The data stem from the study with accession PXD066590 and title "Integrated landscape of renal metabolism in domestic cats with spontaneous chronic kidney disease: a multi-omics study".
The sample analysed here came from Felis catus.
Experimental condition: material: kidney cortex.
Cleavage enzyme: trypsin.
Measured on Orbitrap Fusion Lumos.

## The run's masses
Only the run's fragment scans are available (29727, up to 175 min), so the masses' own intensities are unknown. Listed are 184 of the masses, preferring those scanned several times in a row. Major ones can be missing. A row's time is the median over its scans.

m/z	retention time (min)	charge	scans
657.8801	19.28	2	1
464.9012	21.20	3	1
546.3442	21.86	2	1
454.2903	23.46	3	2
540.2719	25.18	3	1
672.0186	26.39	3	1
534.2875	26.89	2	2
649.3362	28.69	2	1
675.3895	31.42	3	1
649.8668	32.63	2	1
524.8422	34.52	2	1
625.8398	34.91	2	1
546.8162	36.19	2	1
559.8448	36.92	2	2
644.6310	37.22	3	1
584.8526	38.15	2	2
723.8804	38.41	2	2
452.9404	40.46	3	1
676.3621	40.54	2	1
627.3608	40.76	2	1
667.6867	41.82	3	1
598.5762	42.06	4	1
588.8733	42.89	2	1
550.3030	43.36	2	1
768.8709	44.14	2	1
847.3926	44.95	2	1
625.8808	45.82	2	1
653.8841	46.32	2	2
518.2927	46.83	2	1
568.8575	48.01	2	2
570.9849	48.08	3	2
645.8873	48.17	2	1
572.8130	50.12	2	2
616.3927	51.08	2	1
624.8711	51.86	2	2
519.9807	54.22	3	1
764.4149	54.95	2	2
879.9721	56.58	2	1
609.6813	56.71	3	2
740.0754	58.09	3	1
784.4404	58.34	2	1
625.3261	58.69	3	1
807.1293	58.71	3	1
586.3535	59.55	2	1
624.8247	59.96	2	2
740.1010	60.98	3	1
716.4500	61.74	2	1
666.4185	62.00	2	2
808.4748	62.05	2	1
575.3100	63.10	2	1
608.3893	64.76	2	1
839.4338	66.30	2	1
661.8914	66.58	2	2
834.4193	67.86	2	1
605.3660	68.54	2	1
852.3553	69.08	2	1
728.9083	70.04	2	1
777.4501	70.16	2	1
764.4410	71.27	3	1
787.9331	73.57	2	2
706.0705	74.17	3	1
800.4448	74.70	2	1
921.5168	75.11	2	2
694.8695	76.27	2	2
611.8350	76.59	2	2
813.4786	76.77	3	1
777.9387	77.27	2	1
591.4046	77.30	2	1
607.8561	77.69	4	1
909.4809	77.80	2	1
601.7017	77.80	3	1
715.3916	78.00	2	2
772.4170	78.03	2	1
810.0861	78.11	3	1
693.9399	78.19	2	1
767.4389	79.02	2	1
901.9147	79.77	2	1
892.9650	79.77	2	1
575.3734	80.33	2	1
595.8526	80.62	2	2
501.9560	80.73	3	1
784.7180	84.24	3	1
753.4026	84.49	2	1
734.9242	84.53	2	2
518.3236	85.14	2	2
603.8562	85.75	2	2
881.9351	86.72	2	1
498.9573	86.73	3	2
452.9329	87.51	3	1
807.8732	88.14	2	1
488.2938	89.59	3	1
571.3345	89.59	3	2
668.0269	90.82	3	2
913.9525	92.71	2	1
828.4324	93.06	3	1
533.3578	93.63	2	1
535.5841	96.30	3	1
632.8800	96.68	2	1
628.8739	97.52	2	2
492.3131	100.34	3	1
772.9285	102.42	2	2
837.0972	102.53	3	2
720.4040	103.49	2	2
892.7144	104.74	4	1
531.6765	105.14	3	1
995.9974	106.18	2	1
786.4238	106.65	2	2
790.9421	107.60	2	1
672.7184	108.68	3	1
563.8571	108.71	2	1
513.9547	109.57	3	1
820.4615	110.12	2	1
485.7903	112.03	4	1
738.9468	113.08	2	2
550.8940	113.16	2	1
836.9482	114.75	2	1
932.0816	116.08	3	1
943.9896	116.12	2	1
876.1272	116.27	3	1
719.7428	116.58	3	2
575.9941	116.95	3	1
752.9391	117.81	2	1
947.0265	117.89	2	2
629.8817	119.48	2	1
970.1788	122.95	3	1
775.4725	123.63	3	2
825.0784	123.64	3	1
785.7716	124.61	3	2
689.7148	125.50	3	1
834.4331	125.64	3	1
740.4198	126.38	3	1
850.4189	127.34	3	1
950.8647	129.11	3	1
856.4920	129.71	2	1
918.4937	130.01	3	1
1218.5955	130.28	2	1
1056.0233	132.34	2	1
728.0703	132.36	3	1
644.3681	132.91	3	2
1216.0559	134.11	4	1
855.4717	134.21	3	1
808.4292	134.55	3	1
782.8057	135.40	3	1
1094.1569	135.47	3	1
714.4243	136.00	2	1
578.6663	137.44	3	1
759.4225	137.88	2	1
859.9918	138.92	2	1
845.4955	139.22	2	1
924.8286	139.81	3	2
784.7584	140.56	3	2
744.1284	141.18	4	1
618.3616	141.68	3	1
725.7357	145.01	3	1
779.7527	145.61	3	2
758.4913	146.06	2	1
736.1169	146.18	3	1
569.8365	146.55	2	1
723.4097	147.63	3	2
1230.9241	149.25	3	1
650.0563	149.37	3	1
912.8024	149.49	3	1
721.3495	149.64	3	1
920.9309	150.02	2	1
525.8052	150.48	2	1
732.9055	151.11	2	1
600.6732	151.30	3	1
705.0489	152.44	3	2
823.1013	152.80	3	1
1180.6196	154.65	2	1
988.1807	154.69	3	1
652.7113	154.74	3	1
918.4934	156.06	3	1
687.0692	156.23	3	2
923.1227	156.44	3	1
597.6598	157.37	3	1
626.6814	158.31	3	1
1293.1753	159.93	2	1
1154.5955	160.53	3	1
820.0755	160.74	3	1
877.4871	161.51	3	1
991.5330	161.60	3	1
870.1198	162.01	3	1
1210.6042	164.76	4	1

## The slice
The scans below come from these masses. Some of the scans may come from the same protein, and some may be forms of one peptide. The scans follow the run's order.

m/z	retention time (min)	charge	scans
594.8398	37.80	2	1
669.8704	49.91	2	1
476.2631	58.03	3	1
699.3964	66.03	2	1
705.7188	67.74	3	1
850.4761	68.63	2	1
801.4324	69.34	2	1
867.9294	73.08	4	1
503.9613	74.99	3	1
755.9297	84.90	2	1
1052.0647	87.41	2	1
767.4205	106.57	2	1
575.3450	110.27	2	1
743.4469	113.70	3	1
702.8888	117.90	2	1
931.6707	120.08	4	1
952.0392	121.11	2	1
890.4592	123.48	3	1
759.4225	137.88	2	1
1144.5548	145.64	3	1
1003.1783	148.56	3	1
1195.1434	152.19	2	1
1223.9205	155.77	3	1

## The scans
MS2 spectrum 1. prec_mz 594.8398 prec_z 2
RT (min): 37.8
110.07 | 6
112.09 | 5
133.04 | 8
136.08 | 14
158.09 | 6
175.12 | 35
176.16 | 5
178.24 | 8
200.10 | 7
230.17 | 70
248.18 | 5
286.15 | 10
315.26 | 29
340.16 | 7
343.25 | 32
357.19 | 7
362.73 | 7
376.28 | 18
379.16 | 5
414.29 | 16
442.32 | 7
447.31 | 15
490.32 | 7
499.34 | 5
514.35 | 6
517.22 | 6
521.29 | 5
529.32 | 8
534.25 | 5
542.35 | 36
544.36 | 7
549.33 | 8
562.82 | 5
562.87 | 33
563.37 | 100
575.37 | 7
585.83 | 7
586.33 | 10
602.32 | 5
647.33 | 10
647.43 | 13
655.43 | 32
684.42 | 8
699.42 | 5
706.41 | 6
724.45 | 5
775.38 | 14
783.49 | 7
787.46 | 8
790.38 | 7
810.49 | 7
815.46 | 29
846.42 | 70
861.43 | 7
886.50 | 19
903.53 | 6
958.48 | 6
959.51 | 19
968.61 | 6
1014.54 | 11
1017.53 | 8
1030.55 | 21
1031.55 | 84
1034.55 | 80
Annotated peaks:
* 175.12 = y1 +R
* 534.25 = y4 +C[Carbamidomethyl]AQ
* 647.33 = y5 +L
* 775.38 = y6 +Q
* 846.42 = y7 +A
* 343.25 = b1 +[TMT6plex]-I
* 414.29 = b2 +A
* 542.35 = b3 +Q
* 655.43 = b4 +L
* 815.46 = b5 +C[Carbamidomethyl]
* 886.50 = b6 +A
* 158.09 = y1-NH3
* 286.15 = y2-NH3
* 357.19 = y3-NH3
* 517.22 = y4-NH3
* 315.26 = a1
* 514.35 = a3
* 787.46 = a5
* 585.83 = precursor-H2O++
* 586.33 = precursor-NH3++
* 112.09 = R-NH3 immonium
* 133.04 = C(cam) immonium
* 230.17 = whole tag
Best hit: [TMT6plex]-IAQLC[Carbamidomethyl]AQR, near certain
Source protein: Cubilin (CUBN, A0ABI7YTC7)

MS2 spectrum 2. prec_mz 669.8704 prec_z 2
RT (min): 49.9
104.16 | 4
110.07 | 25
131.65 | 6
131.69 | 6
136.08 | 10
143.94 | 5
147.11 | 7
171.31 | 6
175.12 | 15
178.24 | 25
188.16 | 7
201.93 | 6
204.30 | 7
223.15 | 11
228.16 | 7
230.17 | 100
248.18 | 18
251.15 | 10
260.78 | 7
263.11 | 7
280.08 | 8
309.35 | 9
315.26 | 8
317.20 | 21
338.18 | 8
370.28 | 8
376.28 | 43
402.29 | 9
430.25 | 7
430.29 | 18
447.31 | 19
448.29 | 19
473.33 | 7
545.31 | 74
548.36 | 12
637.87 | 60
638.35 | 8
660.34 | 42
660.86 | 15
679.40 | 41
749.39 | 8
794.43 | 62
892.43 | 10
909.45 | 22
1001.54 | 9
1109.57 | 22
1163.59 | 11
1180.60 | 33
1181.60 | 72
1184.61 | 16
Annotated peaks:
* 376.28 = y1 +K[TMT6plex]
* 447.31 = y2 +A
* 548.36 = y3 +T
* 679.40 = y4 +M
* 794.43 = y5 +D
* 909.45 = y6 +N[Deamidated]
* 317.20 = b1 +[TMT6plex]-S
* 430.29 = b2 +L
* 545.31 = b3 +N[Deamidated]
* 660.34 = b4 +D
* 892.43 = b6 +MT
* 402.29 = a2
* 660.86 = precursor-H2O++
* 230.17 = whole tag
Best hit: [TMT6plex]-SLN[Deamidated]DMTAK[TMT6plex], near certain
Source protein: ATP synthase peripheral stalk subunit OSCP, mitochondrial (ATP5PO, A0ABI7YNG7)

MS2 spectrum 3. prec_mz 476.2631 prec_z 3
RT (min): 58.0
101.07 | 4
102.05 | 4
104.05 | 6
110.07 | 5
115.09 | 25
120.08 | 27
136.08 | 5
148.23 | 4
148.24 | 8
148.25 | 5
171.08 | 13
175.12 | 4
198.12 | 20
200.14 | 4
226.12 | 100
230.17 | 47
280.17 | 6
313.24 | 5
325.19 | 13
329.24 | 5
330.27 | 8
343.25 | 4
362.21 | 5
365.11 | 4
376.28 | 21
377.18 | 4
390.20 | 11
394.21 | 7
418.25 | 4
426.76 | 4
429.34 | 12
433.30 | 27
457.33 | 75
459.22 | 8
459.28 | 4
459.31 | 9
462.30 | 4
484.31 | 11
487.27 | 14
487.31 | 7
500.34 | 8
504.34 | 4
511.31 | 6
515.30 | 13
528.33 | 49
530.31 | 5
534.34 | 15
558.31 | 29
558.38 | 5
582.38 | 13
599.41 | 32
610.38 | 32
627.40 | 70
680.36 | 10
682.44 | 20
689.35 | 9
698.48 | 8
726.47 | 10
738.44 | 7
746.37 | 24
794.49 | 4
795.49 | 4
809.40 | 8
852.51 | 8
Annotated peaks:
* 376.28 = y1 +K[TMT6plex]
* 433.30 = y2 +G
* 534.34 = y3 +T
* 738.44 = y5 +GF
* 487.27 = b3 +[TMT6plex]-EGA
* 558.31 = b4 +A
* 689.35 = b5 +M
* 746.37 = b6 +G
* 459.28 = a3
* 530.31 = a4
* 102.05 = E immonium
* 104.05 = M immonium
* 120.08 = F immonium
* 230.17 = whole tag
Best hit: [TMT6plex]-EGAAMGFTGK[TMT6plex], near certain
Source protein: Citramalyl-CoA lyase (CLYBL, A0ABI7WN51)

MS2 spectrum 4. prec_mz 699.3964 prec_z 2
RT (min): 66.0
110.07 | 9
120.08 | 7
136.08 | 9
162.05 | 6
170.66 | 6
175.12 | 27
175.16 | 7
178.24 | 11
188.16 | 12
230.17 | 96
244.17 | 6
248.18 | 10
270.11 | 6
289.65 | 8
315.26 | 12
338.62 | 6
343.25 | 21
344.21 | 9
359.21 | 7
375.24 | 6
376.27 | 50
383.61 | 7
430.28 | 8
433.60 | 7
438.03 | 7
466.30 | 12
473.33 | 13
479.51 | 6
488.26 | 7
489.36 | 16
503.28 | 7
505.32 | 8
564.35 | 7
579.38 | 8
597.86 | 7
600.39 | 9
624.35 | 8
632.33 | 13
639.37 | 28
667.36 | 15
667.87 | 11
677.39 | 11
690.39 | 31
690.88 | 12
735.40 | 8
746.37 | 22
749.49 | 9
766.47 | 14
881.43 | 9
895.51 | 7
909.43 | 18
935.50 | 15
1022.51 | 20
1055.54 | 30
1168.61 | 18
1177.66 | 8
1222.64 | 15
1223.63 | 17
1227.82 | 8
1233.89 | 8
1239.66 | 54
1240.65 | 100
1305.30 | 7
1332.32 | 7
Annotated peaks:
* 376.27 = y1 +K[TMT6plex]
* 489.36 = y2 +I
* 766.47 = y4 +NY
* 895.51 = y5 +E
* 1055.54 = y6 +C[Carbamidomethyl]
* 343.25 = b1 +[TMT6plex]-L
* 503.28 = b2 +C[Carbamidomethyl]
* 632.33 = b3 +E
* 746.37 = b4 +N
* 909.43 = b5 +Y
* 1022.51 = b6 +I
* 315.26 = a1
* 690.39 = precursor-H2O++
* 690.88 = precursor-NH3++
* 136.08 = Y immonium
* 230.17 = whole tag
Best hit: [TMT6plex]-LC[Carbamidomethyl]ENYIK[TMT6plex], near certain
Source protein: UNC-45/Cro1/She4 central domain-containing protein (UNC45A, A0ABI7YBI6)

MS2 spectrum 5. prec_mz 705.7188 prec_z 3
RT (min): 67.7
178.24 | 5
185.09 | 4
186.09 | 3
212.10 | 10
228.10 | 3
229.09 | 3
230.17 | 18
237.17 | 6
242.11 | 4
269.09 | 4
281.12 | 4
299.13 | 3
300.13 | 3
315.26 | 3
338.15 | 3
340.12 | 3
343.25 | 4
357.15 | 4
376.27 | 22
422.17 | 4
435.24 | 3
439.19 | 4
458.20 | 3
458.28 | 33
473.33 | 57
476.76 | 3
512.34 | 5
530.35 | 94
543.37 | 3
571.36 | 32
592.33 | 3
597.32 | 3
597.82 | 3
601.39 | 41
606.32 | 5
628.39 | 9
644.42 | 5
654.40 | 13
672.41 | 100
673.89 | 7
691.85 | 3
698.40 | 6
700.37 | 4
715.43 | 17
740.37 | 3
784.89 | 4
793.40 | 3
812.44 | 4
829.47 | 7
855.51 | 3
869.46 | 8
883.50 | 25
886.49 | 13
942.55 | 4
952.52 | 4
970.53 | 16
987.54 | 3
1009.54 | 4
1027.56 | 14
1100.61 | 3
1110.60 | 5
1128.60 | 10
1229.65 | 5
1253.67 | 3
Annotated peaks:
* 376.27 = y1 +K[TMT6plex]
* 473.33 = y2 +P
* 237.17 = y2++
* 530.35 = y3 +G
* 601.39 = y4 +A
* 715.43 = y5 +N
* 829.47 = y6 +N
* 886.49 = y7 +G
* 987.54 = y8 +T
* 343.25 = b1 +[TMT6plex]-L
* 458.28 = b2 +D
* 571.36 = b3 +I
* 672.41 = b4 +T
* 883.50 = b6 +PN
* 970.53 = b7 +S
* 1027.56 = b8 +G
* 1128.60 = b9 +T
* 1229.65 = b10 +T
* 512.34 = y3-H2O
* 698.40 = y5-NH3
* 812.44 = y6-NH3
* 869.46 = y7-NH3
* 435.24 = y7-NH3++
* 654.40 = b4-H2O
* 952.52 = b7-H2O
* 1009.54 = b8-H2O
* 1110.60 = b9-H2O
* 315.26 = a1
* 543.37 = a3
* 644.42 = a4
* 855.51 = a6
* 942.55 = a7
* 1100.61 = a9
* 186.09 = int(NA)
* 212.10 = int(PN)
* 229.09 = int(NN)
* 281.12 = int(PNS-H2O)
* 299.13 = int(PNS)
* 300.13 = int(NNA)
* 357.15 = int(GNNA)
* 230.17 = whole tag
Best hit: [TMT6plex]-LDITPNSGTTGNNAGPK[TMT6plex], near certain
Source protein: N-myc downstream-regulated gene 1 protein (NDRG1, A0ABI7WCY6)

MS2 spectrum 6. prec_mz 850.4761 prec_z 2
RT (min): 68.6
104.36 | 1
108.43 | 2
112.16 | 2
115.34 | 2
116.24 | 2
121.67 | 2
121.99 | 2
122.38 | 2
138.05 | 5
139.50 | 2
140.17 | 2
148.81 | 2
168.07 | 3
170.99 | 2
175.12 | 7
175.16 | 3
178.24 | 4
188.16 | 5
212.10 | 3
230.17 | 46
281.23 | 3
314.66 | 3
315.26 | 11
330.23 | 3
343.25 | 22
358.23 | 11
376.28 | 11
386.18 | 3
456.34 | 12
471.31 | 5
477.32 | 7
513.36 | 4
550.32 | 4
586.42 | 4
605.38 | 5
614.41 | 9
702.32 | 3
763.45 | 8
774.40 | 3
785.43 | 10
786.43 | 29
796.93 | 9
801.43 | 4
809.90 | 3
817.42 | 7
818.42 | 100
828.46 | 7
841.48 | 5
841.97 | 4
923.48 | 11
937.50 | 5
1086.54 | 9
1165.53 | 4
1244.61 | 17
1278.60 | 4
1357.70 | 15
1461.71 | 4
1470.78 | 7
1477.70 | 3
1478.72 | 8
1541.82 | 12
Annotated peaks:
* 376.28 = y1 +K[TMT6plex]
* 477.32 = y2 +T
* 605.38 = y3 +Q
* 763.45 = y5 +GT
* 923.48 = y6 +C[Carbamidomethyl]
* 1086.54 = y7 +Y
* 1244.61 = y9 +GT
* 1357.70 = y10 +I
* 343.25 = b1 +[TMT6plex]-L
* 456.34 = b2 +I
* 513.36 = b3 +G
* 614.41 = b4 +T
* 937.50 = b6 +YC[Carbamidomethyl]
* 315.26 = a1
* 586.42 = a4
* 841.48 = precursor-H2O++
* 841.97 = precursor-NH3++
* 230.17 = whole tag
Best hit: [TMT6plex]-LIGTYC[Carbamidomethyl]GTQTK[TMT6plex], near certain
Source protein: Cubilin (CUBN, A0ABI7YTC7)

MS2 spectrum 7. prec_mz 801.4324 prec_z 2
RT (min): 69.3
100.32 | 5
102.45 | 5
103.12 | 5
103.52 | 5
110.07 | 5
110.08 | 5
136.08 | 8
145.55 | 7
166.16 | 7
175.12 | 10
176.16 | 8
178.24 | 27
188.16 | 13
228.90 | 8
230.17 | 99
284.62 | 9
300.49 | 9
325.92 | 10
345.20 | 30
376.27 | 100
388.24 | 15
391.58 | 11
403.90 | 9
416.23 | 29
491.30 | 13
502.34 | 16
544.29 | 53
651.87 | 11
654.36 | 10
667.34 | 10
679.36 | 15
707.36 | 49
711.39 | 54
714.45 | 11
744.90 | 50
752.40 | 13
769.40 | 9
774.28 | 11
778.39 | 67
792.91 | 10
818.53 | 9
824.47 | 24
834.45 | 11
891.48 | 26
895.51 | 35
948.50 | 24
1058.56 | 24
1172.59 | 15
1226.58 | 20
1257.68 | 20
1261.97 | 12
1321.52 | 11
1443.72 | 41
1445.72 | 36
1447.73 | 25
Annotated peaks:
* 376.27 = y1 +K[TMT6plex]
* 491.30 = y2 +D
* 654.36 = y3 +Y
* 711.39 = y4 +G
* 824.47 = y5 +L
* 895.51 = y6 +A
* 1058.56 = y7 +Y
* 1257.68 = y9 +AQ
* 345.20 = b1 +[TMT6plex]-D
* 416.23 = b2 +A
* 544.29 = b3 +Q
* 707.36 = b4 +Y
* 778.39 = b5 +A
* 891.48 = b6 +L
* 948.50 = b7 +G
* 1226.58 = b9 +YD
* 388.24 = a2
* 679.36 = a4
* 792.91 = precursor-NH3++
* 136.08 = Y immonium
* 230.17 = whole tag
Best hit: [TMT6plex]-DAQYALGYDK[TMT6plex], near certain
Source protein: Complement factor B (CFB, A0ABI7YSR0)

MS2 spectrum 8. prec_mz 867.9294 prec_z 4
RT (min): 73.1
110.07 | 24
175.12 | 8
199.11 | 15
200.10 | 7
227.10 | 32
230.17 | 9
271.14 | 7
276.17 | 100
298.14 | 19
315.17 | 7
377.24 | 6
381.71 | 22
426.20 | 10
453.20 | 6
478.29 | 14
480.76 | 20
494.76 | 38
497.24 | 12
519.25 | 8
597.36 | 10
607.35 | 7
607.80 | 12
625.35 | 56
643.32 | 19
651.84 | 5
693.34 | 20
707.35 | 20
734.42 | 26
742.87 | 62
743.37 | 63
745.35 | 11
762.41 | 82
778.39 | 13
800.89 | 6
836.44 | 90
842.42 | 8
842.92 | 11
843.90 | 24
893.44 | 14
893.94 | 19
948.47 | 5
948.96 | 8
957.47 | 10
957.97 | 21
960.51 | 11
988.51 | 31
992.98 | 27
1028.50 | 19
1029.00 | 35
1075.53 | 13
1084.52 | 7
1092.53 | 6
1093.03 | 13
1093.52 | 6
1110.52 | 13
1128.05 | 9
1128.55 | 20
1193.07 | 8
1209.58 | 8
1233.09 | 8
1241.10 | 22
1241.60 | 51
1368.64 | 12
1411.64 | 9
Annotated peaks:
* 175.12 = y1 +R
* 276.17 = y2 +T
* 519.25 = y4 +QD
* 745.35 = y6 +PE
* 693.34 = y12++
* 843.90 = y15++ +SDV
* 893.44 = y16++ +V
* 957.47 = y17++ +Q
* 1028.50 = y19++ +AA
* 1092.53 = y20++ +Q
* 1128.05 = y21++ +A
* 1241.10 = y23++ +PE
* 377.24 = b1 +[TMT6plex]-F
* 478.29 = b2 +T
* 625.35 = b3 +F
* 762.41 = b4 +H
* 381.71 = b4++
* 988.51 = b6 +PE
* 494.76 = b6++
* 607.80 = b8++ +PE
* 643.32 = b9++ +A
* 707.35 = b10++ +Q
* 742.87 = b11++ +A
* 778.39 = b12++ +A
* 842.42 = b13++ +Q
* 992.98 = b16++ +VSD
* 1368.64 = y12-NH3
* 948.47 = y17-H2O++
* 948.96 = y17-NH3++
* 607.35 = b3-H2O
* 597.36 = a3
* 734.42 = a4
* 960.51 = a6
* 199.11 = int(PE-CO)
* 200.10 = int(AQ)
* 227.10 = int(PE)
* 271.14 = int(AQA)
* 298.14 = int(PEA)
* 315.17 = int(QVS)
* 426.20 = int(PEAQ)
* 453.20 = int(PEPE)
* 497.24 = int(PEAQA)
* 110.07 = H immonium
* 230.17 = whole tag
* 743.37 = b11++ isotope
* 842.92 = b13++ isotope
* 893.94 = y16++ isotope
* 957.97 = y17++ isotope
* 1029.00 = y19++ isotope
* 1093.03 = y20++ isotope
* 1128.55 = y21++ isotope
* 1241.60 = y23++ isotope
Best hit: [TMT6plex]-FTFHPEPEAQAAQVSDVPATSQRPEQDTR, near certain
Source protein: Coiled-coil domain-containing protein 22 (CCDC22, A0ABI7W8B4)

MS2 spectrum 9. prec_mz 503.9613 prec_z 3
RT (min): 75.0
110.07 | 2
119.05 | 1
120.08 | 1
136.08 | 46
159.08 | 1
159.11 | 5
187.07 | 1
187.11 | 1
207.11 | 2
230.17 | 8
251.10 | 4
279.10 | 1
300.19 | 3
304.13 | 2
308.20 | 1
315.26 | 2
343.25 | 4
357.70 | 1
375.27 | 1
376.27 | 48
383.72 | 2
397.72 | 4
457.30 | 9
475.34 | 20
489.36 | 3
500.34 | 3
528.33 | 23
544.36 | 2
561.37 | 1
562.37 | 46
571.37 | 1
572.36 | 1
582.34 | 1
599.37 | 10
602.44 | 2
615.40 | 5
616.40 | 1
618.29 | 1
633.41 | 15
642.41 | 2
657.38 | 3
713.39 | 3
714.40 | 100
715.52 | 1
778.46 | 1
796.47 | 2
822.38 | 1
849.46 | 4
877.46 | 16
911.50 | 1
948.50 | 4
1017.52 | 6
Annotated peaks:
* 376.27 = y1 +K[TMT6plex]
* 475.34 = y2 +V
* 562.37 = y3 +S
* 633.41 = y4 +A
* 796.47 = y5 +Y
* 911.50 = y6 +D
* 343.25 = b1 +[TMT6plex]-I
* 457.30 = b2 +N
* 528.33 = b3 +A
* 599.37 = b4 +A
* 714.40 = b5 +D
* 877.46 = b6 +Y
* 948.50 = b7 +A
* 544.36 = y3-H2O
* 615.40 = y4-H2O
* 308.20 = y4-H2O++
* 778.46 = y5-H2O
* 582.34 = b4-NH3
* 1017.52 = b8-H2O
* 315.26 = a1
* 500.34 = a3
* 571.37 = a4
* 849.46 = a6
* 159.08 = int(AS)
* 159.11 = int(SV-CO)
* 187.07 = int(AD)
* 187.11 = int(SV)
* 251.10 = int(DY-CO)
* 279.10 = int(DY)
* 136.08 = Y immonium
* 230.17 = whole tag
Best hit: [TMT6plex]-INAADYASVK[TMT6plex], near certain
Source protein: Putative protein-lysine deacylase ABHD14B (ABHD14B, A0ABI8A1N4)

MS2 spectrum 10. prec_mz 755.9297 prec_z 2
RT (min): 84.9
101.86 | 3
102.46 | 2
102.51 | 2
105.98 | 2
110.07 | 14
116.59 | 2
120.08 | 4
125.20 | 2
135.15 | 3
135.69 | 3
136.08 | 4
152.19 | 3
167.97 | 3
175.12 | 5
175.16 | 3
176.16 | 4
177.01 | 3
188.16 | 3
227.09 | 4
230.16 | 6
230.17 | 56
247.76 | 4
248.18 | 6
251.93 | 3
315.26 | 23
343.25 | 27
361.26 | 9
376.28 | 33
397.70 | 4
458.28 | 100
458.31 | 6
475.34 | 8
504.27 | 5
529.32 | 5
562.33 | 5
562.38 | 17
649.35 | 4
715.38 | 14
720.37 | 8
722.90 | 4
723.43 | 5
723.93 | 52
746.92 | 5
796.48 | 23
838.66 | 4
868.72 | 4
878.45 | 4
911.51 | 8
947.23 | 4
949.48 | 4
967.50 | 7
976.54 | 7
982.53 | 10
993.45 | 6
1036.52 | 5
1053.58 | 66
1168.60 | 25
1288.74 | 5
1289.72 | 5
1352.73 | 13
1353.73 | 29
Relative to scan 9, this peptide measures about 0.98 Da heavier. Shared peaks include scan 9's b1, y1, y2, y3, y5 and y6. Shifted by that mass: scan 9's b2 to 458.28, b3 to 529.32, b5 to 715.38, b6 to 878.45, b7 to 949.48.
Annotated peaks:
* 376.28 = y1 +K[TMT6plex]
* 475.34 = y2 +V
* 562.38 = y3 +S
* 796.48 = y5 +YA
* 911.51 = y6 +D
* 982.53 = y7 +A
* 1053.58 = y8 +A
* 1168.60 = y9 +N[Deamidated]
* 343.25 = b1 +[TMT6plex]-I
* 458.28 = b2 +N[Deamidated]
* 529.32 = b3 +A
* 715.38 = b5 +AD
* 878.45 = b6 +Y
* 949.48 = b7 +A
* 1036.52 = b8 +S
* 458.31 = y2-NH3
* 315.26 = a1
* 746.92 = precursor-H2O++
* 136.08 = Y immonium
* 230.17 = whole tag
Best hit: [TMT6plex]-IN[Deamidated]AADYASVK[TMT6plex], near certain
Source protein: Putative protein-lysine deacylase ABHD14B (ABHD14B, A0ABI8A1N4)

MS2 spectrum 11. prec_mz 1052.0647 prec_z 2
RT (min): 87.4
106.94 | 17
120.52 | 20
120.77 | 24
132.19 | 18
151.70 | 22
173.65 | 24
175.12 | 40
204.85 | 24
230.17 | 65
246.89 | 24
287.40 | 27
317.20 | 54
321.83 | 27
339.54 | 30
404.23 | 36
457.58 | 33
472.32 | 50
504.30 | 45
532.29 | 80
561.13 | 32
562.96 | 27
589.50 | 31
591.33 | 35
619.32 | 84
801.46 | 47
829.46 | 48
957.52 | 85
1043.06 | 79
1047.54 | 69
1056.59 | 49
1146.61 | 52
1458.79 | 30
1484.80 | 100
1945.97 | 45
Annotated peaks:
* 175.12 = y1 +R
* 472.32 = y4 +LAI
* 1047.54 = y10
* 1146.61 = y11 +V
* 1484.80 = y14 +PLQ
* 317.20 = b1 +[TMT6plex]-S
* 404.23 = b2 +S
* 532.29 = b3 +Q
* 619.32 = b4 +S
* 829.46 = b6 +PL
* 957.52 = b7 +Q
* 1056.59 = b8 +V
* 504.30 = a3
* 591.33 = a4
* 801.46 = a6
* 1043.06 = precursor-H2O++
* 230.17 = whole tag
Best hit: [TMT6plex]-SSQSPLQVSSTGNELAIR, near certain
Source protein: Cubilin (CUBN, A0ABI7YTC7)

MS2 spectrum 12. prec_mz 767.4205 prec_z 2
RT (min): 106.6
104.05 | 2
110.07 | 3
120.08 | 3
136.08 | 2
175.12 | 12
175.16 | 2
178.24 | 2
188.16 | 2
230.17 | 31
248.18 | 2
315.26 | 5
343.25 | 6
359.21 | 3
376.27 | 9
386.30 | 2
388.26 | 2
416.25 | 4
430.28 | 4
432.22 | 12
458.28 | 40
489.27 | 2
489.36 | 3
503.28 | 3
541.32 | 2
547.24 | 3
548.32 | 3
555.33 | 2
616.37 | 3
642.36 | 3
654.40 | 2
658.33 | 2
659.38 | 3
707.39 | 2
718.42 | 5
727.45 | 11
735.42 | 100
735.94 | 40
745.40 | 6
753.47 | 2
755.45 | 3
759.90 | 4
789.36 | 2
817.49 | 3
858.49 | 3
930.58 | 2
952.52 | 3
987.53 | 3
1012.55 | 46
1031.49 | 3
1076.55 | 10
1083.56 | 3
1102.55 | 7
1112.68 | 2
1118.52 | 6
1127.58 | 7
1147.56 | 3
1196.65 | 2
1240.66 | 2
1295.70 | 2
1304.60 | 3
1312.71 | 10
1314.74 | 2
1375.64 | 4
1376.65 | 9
Annotated peaks:
* 175.12 = y1 +R
* 1076.55 = y10
* 343.25 = b1 +[TMT6plex]-I
* 458.28 = b2 +D
* 555.33 = b3 +P
* 642.36 = b4 +S
* 755.45 = b5 +I
* 1147.56 = b9
* 1012.55 = y10-CH4SO
* 1127.58 = y11-CH4SO
* 952.52 = b8-CH4SO
* 1083.56 = b9-CH4SO
* 1196.65 = b10-CH4SO
* 315.26 = a1
* 430.28 = a2
* 727.45 = a5
* 735.42 = precursor-CH4SO++
* 104.05 = M immonium
* 230.17 = whole tag
Best hit: [TMT6plex]-IDPSIM[Oxidation]GGMIVR, likely or [TMT6plex]-IDPSIMGGM[Oxidation]IVR, long shot
The fragments leave the site open.
Source protein: ATP synthase peripheral stalk subunit OSCP, mitochondrial (ATP5PO, A0ABI7YNG7)

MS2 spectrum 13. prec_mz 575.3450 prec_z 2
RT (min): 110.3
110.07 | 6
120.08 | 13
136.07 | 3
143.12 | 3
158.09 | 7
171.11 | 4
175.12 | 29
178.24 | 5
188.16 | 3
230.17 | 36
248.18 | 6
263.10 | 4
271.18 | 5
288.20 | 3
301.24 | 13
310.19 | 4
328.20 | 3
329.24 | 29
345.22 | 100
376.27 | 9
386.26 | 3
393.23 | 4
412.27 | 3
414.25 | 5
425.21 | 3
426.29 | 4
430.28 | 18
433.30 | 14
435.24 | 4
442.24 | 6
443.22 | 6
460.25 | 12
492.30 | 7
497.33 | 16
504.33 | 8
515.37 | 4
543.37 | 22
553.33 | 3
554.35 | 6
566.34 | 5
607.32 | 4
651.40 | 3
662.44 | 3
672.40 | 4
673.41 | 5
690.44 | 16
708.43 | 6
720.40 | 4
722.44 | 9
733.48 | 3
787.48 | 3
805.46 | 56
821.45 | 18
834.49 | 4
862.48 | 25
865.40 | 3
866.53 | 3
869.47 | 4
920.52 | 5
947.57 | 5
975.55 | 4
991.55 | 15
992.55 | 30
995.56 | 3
Annotated peaks:
* 175.12 = y1 +R
* 288.20 = y2 +I
* 345.22 = y3 +G
* 460.25 = y4 +N[Deamidated]
* 607.32 = y5 +F
* 720.40 = y6 +I
* 821.45 = y7 +T
* 329.24 = b1 +[TMT6plex]-V
* 430.28 = b2 +T
* 543.37 = b3 +I
* 690.44 = b4 +F
* 805.46 = b5 +N[Deamidated]
* 862.48 = b6 +G
* 158.09 = y1-NH3
* 271.18 = y2-NH3
* 328.20 = y3-NH3
* 442.24 = y4-H2O
* 443.22 = y4-NH3
* 412.27 = b2-H2O
* 301.24 = a1
* 515.37 = a3
* 662.44 = a4
* 834.49 = a6
* 566.34 = precursor-H2O++
* 143.12 = int(GI-CO)
* 171.11 = int(GI)
* 263.10 = int(FN[Deamidated])
* 120.08 = F immonium
* 230.17 = whole tag
Best hit: [TMT6plex]-VTIFN[Deamidated]GIR, near certain
Source protein: Cubilin (CUBN, A0ABI7YTC7)

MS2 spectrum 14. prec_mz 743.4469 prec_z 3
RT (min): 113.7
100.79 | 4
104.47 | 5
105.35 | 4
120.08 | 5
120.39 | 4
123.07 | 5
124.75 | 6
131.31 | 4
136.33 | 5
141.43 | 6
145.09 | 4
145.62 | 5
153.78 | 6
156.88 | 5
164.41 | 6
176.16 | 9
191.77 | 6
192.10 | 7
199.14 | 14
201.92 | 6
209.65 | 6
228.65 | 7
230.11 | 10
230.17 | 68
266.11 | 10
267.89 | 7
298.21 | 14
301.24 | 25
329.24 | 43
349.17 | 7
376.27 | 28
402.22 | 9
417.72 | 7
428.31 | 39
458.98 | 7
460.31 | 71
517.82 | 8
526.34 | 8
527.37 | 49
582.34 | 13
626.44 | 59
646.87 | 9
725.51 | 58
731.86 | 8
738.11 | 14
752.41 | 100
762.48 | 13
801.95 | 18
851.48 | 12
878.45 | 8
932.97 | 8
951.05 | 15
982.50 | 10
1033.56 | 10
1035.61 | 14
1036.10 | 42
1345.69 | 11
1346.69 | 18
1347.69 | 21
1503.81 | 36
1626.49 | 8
Annotated peaks:
* 376.27 = y1 +K[TMT6plex]
* 460.31 = y3++ +WK[TMT6plex]
* 517.82 = y4++ +D
* 582.34 = y5++ +E
* 646.87 = y6++ +E
* 1503.81 = y8 +PN
* 752.41 = y8++
* 801.95 = y9++ +V
* 851.48 = y10++ +V
* 329.24 = b1 +[TMT6plex]-V
* 428.31 = b2 +V
* 527.37 = b3 +V
* 626.44 = b4 +V
* 725.51 = b5 +V
* 301.24 = a1
* 199.14 = int(VV)
* 298.21 = int(VVV)
* 230.17 = whole tag
Best hit: [TMT6plex]-VVVVVPNEEDWK[TMT6plex]K[TMT6plex], near certain
Source protein: Uncharacterized protein (HNRNPUL2, A0ABI7YLJ9)

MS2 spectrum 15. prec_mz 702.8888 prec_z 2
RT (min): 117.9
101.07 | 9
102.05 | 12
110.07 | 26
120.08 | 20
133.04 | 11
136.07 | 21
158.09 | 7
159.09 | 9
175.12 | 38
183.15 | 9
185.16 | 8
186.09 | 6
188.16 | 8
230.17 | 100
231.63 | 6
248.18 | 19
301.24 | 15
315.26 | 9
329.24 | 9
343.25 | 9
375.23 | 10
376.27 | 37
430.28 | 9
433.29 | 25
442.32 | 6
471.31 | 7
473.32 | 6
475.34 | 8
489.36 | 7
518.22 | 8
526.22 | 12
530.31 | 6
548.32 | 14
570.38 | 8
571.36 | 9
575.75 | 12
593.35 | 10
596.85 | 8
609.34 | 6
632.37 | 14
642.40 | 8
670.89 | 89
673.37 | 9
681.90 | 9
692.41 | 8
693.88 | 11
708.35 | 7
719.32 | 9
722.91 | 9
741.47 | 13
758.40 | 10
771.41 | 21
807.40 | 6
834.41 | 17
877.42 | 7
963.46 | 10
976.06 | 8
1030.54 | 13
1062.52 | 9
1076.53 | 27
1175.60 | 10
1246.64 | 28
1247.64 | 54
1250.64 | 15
Annotated peaks:
* 175.12 = y1 +R
* 375.23 = y3 +LS
* 834.41 = y7
* 963.46 = y8 +E
* 1076.53 = y9 +L
* 329.24 = b1 +[TMT6plex]-V
* 442.32 = b2 +L
* 571.36 = b3 +E
* 642.40 = b4 +A
* 741.47 = b5 +V
* 1030.54 = b7 +C[Carbamidomethyl]E
* 158.09 = y1-NH3
* 301.24 = a1
* 693.88 = precursor-H2O++
* 102.05 = E immonium
* 133.04 = C(cam) immonium
* 230.17 = whole tag
Best hit: [TMT6plex]-VLEAVC[Carbamidomethyl]ELSR, near certain
Source protein: FAM65 N-terminal domain-containing protein (RIPOR1, A0ABI7W882)

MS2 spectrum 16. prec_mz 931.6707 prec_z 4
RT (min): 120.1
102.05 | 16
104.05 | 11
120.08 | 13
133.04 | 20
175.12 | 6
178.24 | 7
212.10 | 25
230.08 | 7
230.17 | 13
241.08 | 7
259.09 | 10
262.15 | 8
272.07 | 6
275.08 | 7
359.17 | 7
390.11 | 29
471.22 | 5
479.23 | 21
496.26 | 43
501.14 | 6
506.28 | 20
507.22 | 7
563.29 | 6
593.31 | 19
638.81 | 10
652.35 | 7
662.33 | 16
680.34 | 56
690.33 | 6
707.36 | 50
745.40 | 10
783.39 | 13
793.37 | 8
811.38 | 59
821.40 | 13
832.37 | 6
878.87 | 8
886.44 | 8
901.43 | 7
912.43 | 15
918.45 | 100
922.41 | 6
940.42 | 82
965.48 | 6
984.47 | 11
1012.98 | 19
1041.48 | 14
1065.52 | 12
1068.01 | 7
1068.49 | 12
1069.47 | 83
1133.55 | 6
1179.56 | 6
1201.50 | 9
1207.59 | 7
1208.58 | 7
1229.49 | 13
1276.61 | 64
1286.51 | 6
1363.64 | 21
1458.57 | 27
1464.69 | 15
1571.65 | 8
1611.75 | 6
Annotated peaks:
* 175.12 = y1 +R
* 262.15 = y2 +S
* 496.26 = y4 +PH
* 707.36 = y6 +PN
* 821.40 = y7 +N
* 918.45 = y8 +P
* 1065.52 = y9 +F
* 1179.56 = y10 +N
* 1276.61 = y11 +P
* 638.81 = y11++
* 1363.64 = y12 +S
* 1464.69 = y13 +T
* 1611.75 = y14 +F
* 984.47 = y18++
* 1012.98 = y19++ +G
* 1133.55 = y21++ +LQ
* 506.28 = b2 +[TMT6plex]-FE
* 593.31 = b3 +S
* 680.34 = b4 +S
* 811.38 = b5 +M
* 940.42 = b6 +E
* 1069.47 = b7 +E
* 1229.49 = b8 +C[Carbamidomethyl]
* 1286.51 = b9 +G
* 1458.57 = b11 +GD
* 1571.65 = b12 +L
* 479.23 = y4-NH3
* 690.33 = y6-NH3
* 901.43 = y8-NH3
* 1068.01 = y20-H2O++
* 1068.49 = y20-NH3++
* 662.33 = b4-H2O
* 793.37 = b5-H2O
* 922.41 = b6-H2O
* 652.35 = a4
* 783.39 = a5
* 912.43 = a6
* 1041.48 = a7
* 1201.50 = a8
* 212.10 = int(PN)
* 230.08 = int(GGD)
* 241.08 = int(EE-H2O)
* 259.09 = int(EE)
* 275.08 = int(C[Carbamidomethyl]GG)
* 359.17 = int(PNF)
* 390.11 = int(C[Carbamidomethyl]GGD)
* 102.05 = E immonium
* 104.05 = M immonium
* 120.08 = F immonium
* 133.04 = C(cam) immonium
* 230.17 = whole tag
Best hit: [TMT6plex]-FESSMEEC[Carbamidomethyl]GGDLQGPTGTFTSPNFPNPNPHSR, near certain
Source protein: Cubilin (CUBN, A0ABI7YTC7)

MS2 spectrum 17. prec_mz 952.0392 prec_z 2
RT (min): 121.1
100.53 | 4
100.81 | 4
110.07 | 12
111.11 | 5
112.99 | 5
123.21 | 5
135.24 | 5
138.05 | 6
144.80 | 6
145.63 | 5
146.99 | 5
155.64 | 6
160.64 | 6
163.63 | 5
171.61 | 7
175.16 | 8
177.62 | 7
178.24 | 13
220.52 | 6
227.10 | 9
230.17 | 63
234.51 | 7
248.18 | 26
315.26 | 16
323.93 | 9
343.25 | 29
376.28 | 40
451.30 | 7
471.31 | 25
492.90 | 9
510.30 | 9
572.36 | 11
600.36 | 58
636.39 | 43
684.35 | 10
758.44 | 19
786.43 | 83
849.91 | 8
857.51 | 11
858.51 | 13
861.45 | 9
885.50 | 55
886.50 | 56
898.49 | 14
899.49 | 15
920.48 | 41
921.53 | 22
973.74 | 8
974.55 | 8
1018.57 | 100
Annotated peaks:
* 376.28 = y1 +K[TMT6plex]
* 636.39 = y3 +PY
* 921.53 = y6 +PST
* 1018.57 = y7 +P
* 343.25 = b1 +[TMT6plex]-I
* 471.31 = b2 +Q
* 600.36 = b3 +E
* 786.43 = b4 +W
* 885.50 = b5 +V
* 315.26 = a1
* 572.36 = a3
* 758.44 = a4
* 857.51 = a5
* 230.17 = whole tag
* 886.50 = b5 isotope
Best hit: [TMT6plex]-IQEWVPPSTPYK[TMT6plex], near certain
Source protein: NADH dehydrogenase [ubiquinone] 1 alpha subcomplex subunit 12 (NDUFA12, A0ABI7ZTX5)

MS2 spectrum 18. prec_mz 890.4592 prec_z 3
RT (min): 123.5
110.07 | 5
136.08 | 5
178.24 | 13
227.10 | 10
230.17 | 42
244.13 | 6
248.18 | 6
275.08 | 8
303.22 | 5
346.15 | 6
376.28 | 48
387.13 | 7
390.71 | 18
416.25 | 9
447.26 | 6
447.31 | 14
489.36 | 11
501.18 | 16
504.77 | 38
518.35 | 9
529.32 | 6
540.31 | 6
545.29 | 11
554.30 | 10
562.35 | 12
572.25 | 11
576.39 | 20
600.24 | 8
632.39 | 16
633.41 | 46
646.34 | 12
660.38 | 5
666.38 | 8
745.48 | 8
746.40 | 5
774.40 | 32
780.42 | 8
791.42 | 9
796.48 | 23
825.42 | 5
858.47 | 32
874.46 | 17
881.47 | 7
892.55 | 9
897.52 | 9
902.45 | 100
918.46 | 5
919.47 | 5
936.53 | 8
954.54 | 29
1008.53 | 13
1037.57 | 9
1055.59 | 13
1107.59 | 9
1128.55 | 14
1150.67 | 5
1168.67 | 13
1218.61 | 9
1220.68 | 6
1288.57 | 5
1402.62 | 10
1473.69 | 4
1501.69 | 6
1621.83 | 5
Annotated peaks:
* 376.28 = y1 +K[TMT6plex]
* 489.36 = y2 +I
* 576.39 = y3 +S
* 633.41 = y4 +G
* 796.48 = y5 +Y
* 897.52 = y6 +T
* 954.54 = y7 +G
* 1055.59 = y8 +T
* 1168.67 = y9 +L
* 416.25 = b1 +[TMT6plex]-W
* 545.29 = b2 +E
* 646.34 = b3 +T
* 774.40 = b4 +Q
* 902.45 = b5 +Q
* 1128.55 = b7 +PE
* 1288.57 = b8 +C[Carbamidomethyl]
* 1402.62 = b10 +GG
* 1501.69 = b11 +V
* 936.53 = y7-H2O
* 1037.57 = y8-H2O
* 1150.67 = y9-H2O
* 746.40 = a4
* 874.46 = a5
* 1473.69 = a11
* 227.10 = int(PE)
* 275.08 = int(C[Carbamidomethyl]GG)
* 387.13 = int(PEC[Carbamidomethyl])
* 501.18 = int(PEC[Carbamidomethyl]GG)
* 600.24 = int(PEC[Carbamidomethyl]GGV)
* 136.08 = Y immonium
* 230.17 = whole tag
Best hit: [TMT6plex]-WETQQPEC[Carbamidomethyl]GGVLTGTYGSIK[TMT6plex], near certain
Source protein: Cubilin (CUBN, A0ABI7YTC7)

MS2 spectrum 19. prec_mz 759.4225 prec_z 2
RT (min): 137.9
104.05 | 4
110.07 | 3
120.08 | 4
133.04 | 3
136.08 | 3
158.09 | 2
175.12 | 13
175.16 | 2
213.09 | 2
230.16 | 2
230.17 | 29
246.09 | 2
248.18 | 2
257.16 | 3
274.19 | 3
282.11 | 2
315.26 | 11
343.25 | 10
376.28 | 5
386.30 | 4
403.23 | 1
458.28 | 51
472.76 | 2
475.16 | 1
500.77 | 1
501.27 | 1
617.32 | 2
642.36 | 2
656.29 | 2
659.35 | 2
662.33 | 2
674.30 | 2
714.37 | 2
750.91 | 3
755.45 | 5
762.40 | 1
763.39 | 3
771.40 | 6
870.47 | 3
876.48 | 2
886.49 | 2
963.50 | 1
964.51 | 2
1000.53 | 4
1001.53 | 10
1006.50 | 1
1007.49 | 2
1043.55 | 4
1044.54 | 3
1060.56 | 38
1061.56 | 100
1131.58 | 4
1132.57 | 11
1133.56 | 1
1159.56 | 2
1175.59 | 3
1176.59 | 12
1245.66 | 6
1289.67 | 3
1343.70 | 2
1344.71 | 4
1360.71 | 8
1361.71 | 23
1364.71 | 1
Annotated peaks:
* 175.12 = y1 +R
* 274.19 = y2 +V
* 763.39 = y7
* 876.48 = y8 +I
* 1060.56 = y10 +PS
* 1175.59 = y11 +D
* 343.25 = b1 +[TMT6plex]-I
* 458.28 = b2 +D
* 642.36 = b4 +PS
* 755.45 = b5 +I
* 886.49 = b6 +M
* 1000.53 = b8 +GG
* 1131.58 = b9 +M
* 158.09 = y1-NH3
* 257.16 = y2-NH3
* 315.26 = a1
* 750.91 = precursor-NH3++
* 246.09 = int(MGG)
* 104.05 = M immonium
* 230.17 = whole tag
Best hit: [TMT6plex]-IDPSIMGGMIVR, near certain
Source protein: ATP synthase peripheral stalk subunit OSCP, mitochondrial (ATP5PO, A0ABI7YNG7)

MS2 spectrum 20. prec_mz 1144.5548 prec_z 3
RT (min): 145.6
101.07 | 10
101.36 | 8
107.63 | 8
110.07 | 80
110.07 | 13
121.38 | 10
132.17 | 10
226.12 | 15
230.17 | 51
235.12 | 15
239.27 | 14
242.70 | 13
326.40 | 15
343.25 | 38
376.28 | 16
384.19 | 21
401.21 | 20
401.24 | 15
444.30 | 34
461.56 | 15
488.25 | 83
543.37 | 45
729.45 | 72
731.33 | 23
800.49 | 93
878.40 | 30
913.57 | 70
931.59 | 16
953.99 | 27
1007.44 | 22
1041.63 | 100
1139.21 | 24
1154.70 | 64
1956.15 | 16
Annotated peaks:
* 401.21 = y3 +PER
* 488.25 = y4 +S
* 731.33 = y6 +QD
* 878.40 = y7 +F
* 1007.44 = y8 +E
* 343.25 = b1 +[TMT6plex]-I
* 444.30 = b2 +T
* 543.37 = b3 +V
* 729.45 = b4 +W
* 800.49 = b5 +A
* 913.57 = b6 +L
* 1041.63 = b7 +Q
* 1154.70 = b8 +L
* 953.99 = b14++
* 384.19 = y3-NH3
* 226.12 = int(PQ)
* 235.12 = int(HP)
* 101.07 = Q immonium
* 110.07 = H immonium
* 230.17 = whole tag
Best hit: [TMT6plex]-ITVWALQLHPQDC[Carbamidomethyl]DQNYLEFQDSPER, near certain
Source protein: Cubilin (CUBN, A0ABI7YTC7)

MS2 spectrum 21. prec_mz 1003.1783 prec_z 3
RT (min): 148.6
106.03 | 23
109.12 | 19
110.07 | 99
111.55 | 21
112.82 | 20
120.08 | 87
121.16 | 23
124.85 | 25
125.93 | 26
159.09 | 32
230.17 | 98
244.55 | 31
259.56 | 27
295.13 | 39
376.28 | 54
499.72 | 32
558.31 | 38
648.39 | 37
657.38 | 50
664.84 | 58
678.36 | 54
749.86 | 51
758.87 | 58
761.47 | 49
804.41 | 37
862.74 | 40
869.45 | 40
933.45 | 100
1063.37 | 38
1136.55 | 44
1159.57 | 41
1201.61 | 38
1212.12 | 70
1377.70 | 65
Annotated peaks:
* 678.36 = y6
* 1136.55 = y10
* 1377.70 = y12 +IQ
* 933.45 = y16++
* 648.39 = b4
* 761.47 = b5 +L
* 758.87 = b11++
* 749.86 = b11-H2O++
* 110.07 = H immonium
* 230.17 = whole tag
Best hit: [TMT6plex]-YLAALHENC[Carbamidomethyl]SQLIQTIEDTGTIMR with an M+1 precursor, very likely
Source protein: Coiled-coil domain-containing protein 22 (CCDC22, A0ABI7W8B4)

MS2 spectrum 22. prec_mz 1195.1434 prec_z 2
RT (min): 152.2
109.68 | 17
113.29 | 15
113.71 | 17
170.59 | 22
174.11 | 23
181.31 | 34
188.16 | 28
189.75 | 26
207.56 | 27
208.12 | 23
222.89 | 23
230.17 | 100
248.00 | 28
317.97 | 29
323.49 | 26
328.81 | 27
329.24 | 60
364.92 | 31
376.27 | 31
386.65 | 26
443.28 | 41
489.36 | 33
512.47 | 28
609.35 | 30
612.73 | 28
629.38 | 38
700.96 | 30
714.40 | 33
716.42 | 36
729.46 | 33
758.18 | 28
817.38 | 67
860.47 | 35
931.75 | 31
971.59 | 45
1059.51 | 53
Annotated peaks:
* 729.46 = y6
* 971.59 = y8 +LE
* 329.24 = b1 +[TMT6plex]-V
* 443.28 = b2 +N
* 629.38 = b4 +SV
* 716.42 = b5 +S
* 860.47 = b7 +SG
* 230.17 = whole tag
Best hit: [TMT6plex]-VNSVSSGLAEEDLEILLQSR with an M+1 precursor, very likely
Source protein: Citramalyl-CoA lyase (CLYBL, A0ABI7WN51)

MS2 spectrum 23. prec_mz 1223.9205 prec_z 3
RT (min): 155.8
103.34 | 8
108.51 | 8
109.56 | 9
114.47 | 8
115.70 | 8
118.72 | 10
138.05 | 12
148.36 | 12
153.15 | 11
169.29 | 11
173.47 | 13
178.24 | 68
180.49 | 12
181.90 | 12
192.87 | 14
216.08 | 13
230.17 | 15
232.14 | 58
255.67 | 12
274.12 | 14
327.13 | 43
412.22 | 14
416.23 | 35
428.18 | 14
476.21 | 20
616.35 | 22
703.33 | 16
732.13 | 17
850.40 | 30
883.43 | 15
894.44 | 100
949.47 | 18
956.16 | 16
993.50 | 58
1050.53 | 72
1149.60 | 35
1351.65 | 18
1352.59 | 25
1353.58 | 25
Annotated peaks:
* 232.14 = y2 +GR
* 476.21 = y4 +ED
* 850.40 = y7 +FNL
* 949.47 = y8 +V
* 1352.59 = y11 +NC[Carbamidomethyl]E
* 416.23 = b2 +[TMT6plex]-AD
* 616.35 = b4 +LS
* 894.44 = b6 +YD
* 993.50 = b7 +V
* 1050.53 = b8 +G
* 1149.60 = b9 +V
* 1351.65 = b11 +SD
* 327.13 = int(PND)
* 428.18 = int(TPND)
* 230.17 = whole tag
Best hit: [TMT6plex]-ADLSYDVGVSDLETPNDIAINC[Carbamidomethyl]EVFNLEDGR, very likely
Source protein: Histidine-rich glycoprotein (HRG, A0ABI7ZG80)

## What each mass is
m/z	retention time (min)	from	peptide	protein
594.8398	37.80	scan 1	[TMT6plex]-IAQLC[Carbamidomethyl]AQR	CUBN
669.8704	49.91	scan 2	[TMT6plex]-SLN[Deamidated]DMTAK[TMT6plex]	ATP5PO
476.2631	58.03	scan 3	[TMT6plex]-EGAAMGFTGK[TMT6plex]	CLYBL
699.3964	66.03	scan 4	[TMT6plex]-LC[Carbamidomethyl]ENYIK[TMT6plex]	UNC45A
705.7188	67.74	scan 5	[TMT6plex]-LDITPNSGTTGNNAGPK[TMT6plex]	NDRG1
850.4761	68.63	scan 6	[TMT6plex]-LIGTYC[Carbamidomethyl]GTQTK[TMT6plex]	CUBN
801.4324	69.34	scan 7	[TMT6plex]-DAQYALGYDK[TMT6plex]	CFB
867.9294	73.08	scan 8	[TMT6plex]-FTFHPEPEAQAAQVSDVPATSQRPEQDTR	CCDC22
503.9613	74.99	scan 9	[TMT6plex]-INAADYASVK[TMT6plex]	ABHD14B
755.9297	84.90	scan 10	[TMT6plex]-IN[Deamidated]AADYASVK[TMT6plex]	ABHD14B
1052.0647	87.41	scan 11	[TMT6plex]-SSQSPLQVSSTGNELAIR	CUBN
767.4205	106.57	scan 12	[TMT6plex]-IDPSIM[Oxidation]GGMIVR (site uncertain)	ATP5PO
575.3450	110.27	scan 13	[TMT6plex]-VTIFN[Deamidated]GIR	CUBN
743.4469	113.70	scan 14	[TMT6plex]-VVVVVPNEEDWK[TMT6plex]K[TMT6plex]	HNRNPUL2
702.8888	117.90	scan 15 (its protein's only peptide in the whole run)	[TMT6plex]-VLEAVC[Carbamidomethyl]ELSR	RIPOR1 (rests on one peptide)
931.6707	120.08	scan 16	[TMT6plex]-FESSMEEC[Carbamidomethyl]GGDLQGPTGTFTSPNFPNPNPHSR	CUBN
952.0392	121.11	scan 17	[TMT6plex]-IQEWVPPSTPYK[TMT6plex]	NDUFA12
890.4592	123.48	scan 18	[TMT6plex]-WETQQPEC[Carbamidomethyl]GGVLTGTYGSIK[TMT6plex]	CUBN
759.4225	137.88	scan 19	[TMT6plex]-IDPSIMGGMIVR	ATP5PO
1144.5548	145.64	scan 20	[TMT6plex]-ITVWALQLHPQDC[Carbamidomethyl]DQNYLEFQDSPER	CUBN
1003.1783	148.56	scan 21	[TMT6plex]-YLAALHENC[Carbamidomethyl]SQLIQTIEDTGTIMR with an M+1 precursor	CCDC22
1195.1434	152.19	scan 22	[TMT6plex]-VNSVSSGLAEEDLEILLQSR with an M+1 precursor	CLYBL
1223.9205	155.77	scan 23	[TMT6plex]-ADLSYDVGVSDLETPNDIAINC[Carbamidomethyl]EVFNLEDGR	HRG

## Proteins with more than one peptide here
- Scans 1, 6, 11, 13, 16, 18 and 20: 7 peptides of Cubilin (CUBN, A0ABI7YTC7). These scans cover residues 580-599, 1459-1484, 1919-1929, 2442-2473, 2507-2514 and 3317-3342 of its 3620 residues.
- Scans 2, 12 and 19: 2 peptides of ATP synthase peripheral stalk subunit OSCP, mitochondrial (ATP5PO, A0ABI7YNG7). These scans cover residues 91-98 and 177-188 of its 214 residues.
- Scans 3 and 22: 2 peptides of Citramalyl-CoA lyase (CLYBL, A0ABI7WN51). These scans cover residues 199-218 and 351-360 of its 431 residues.
- Scans 8 and 21: 2 peptides of Coiled-coil domain-containing protein 22 (CCDC22, A0ABI7W8B4). These scans cover residues 299-327 and 559-582 of its 627 residues.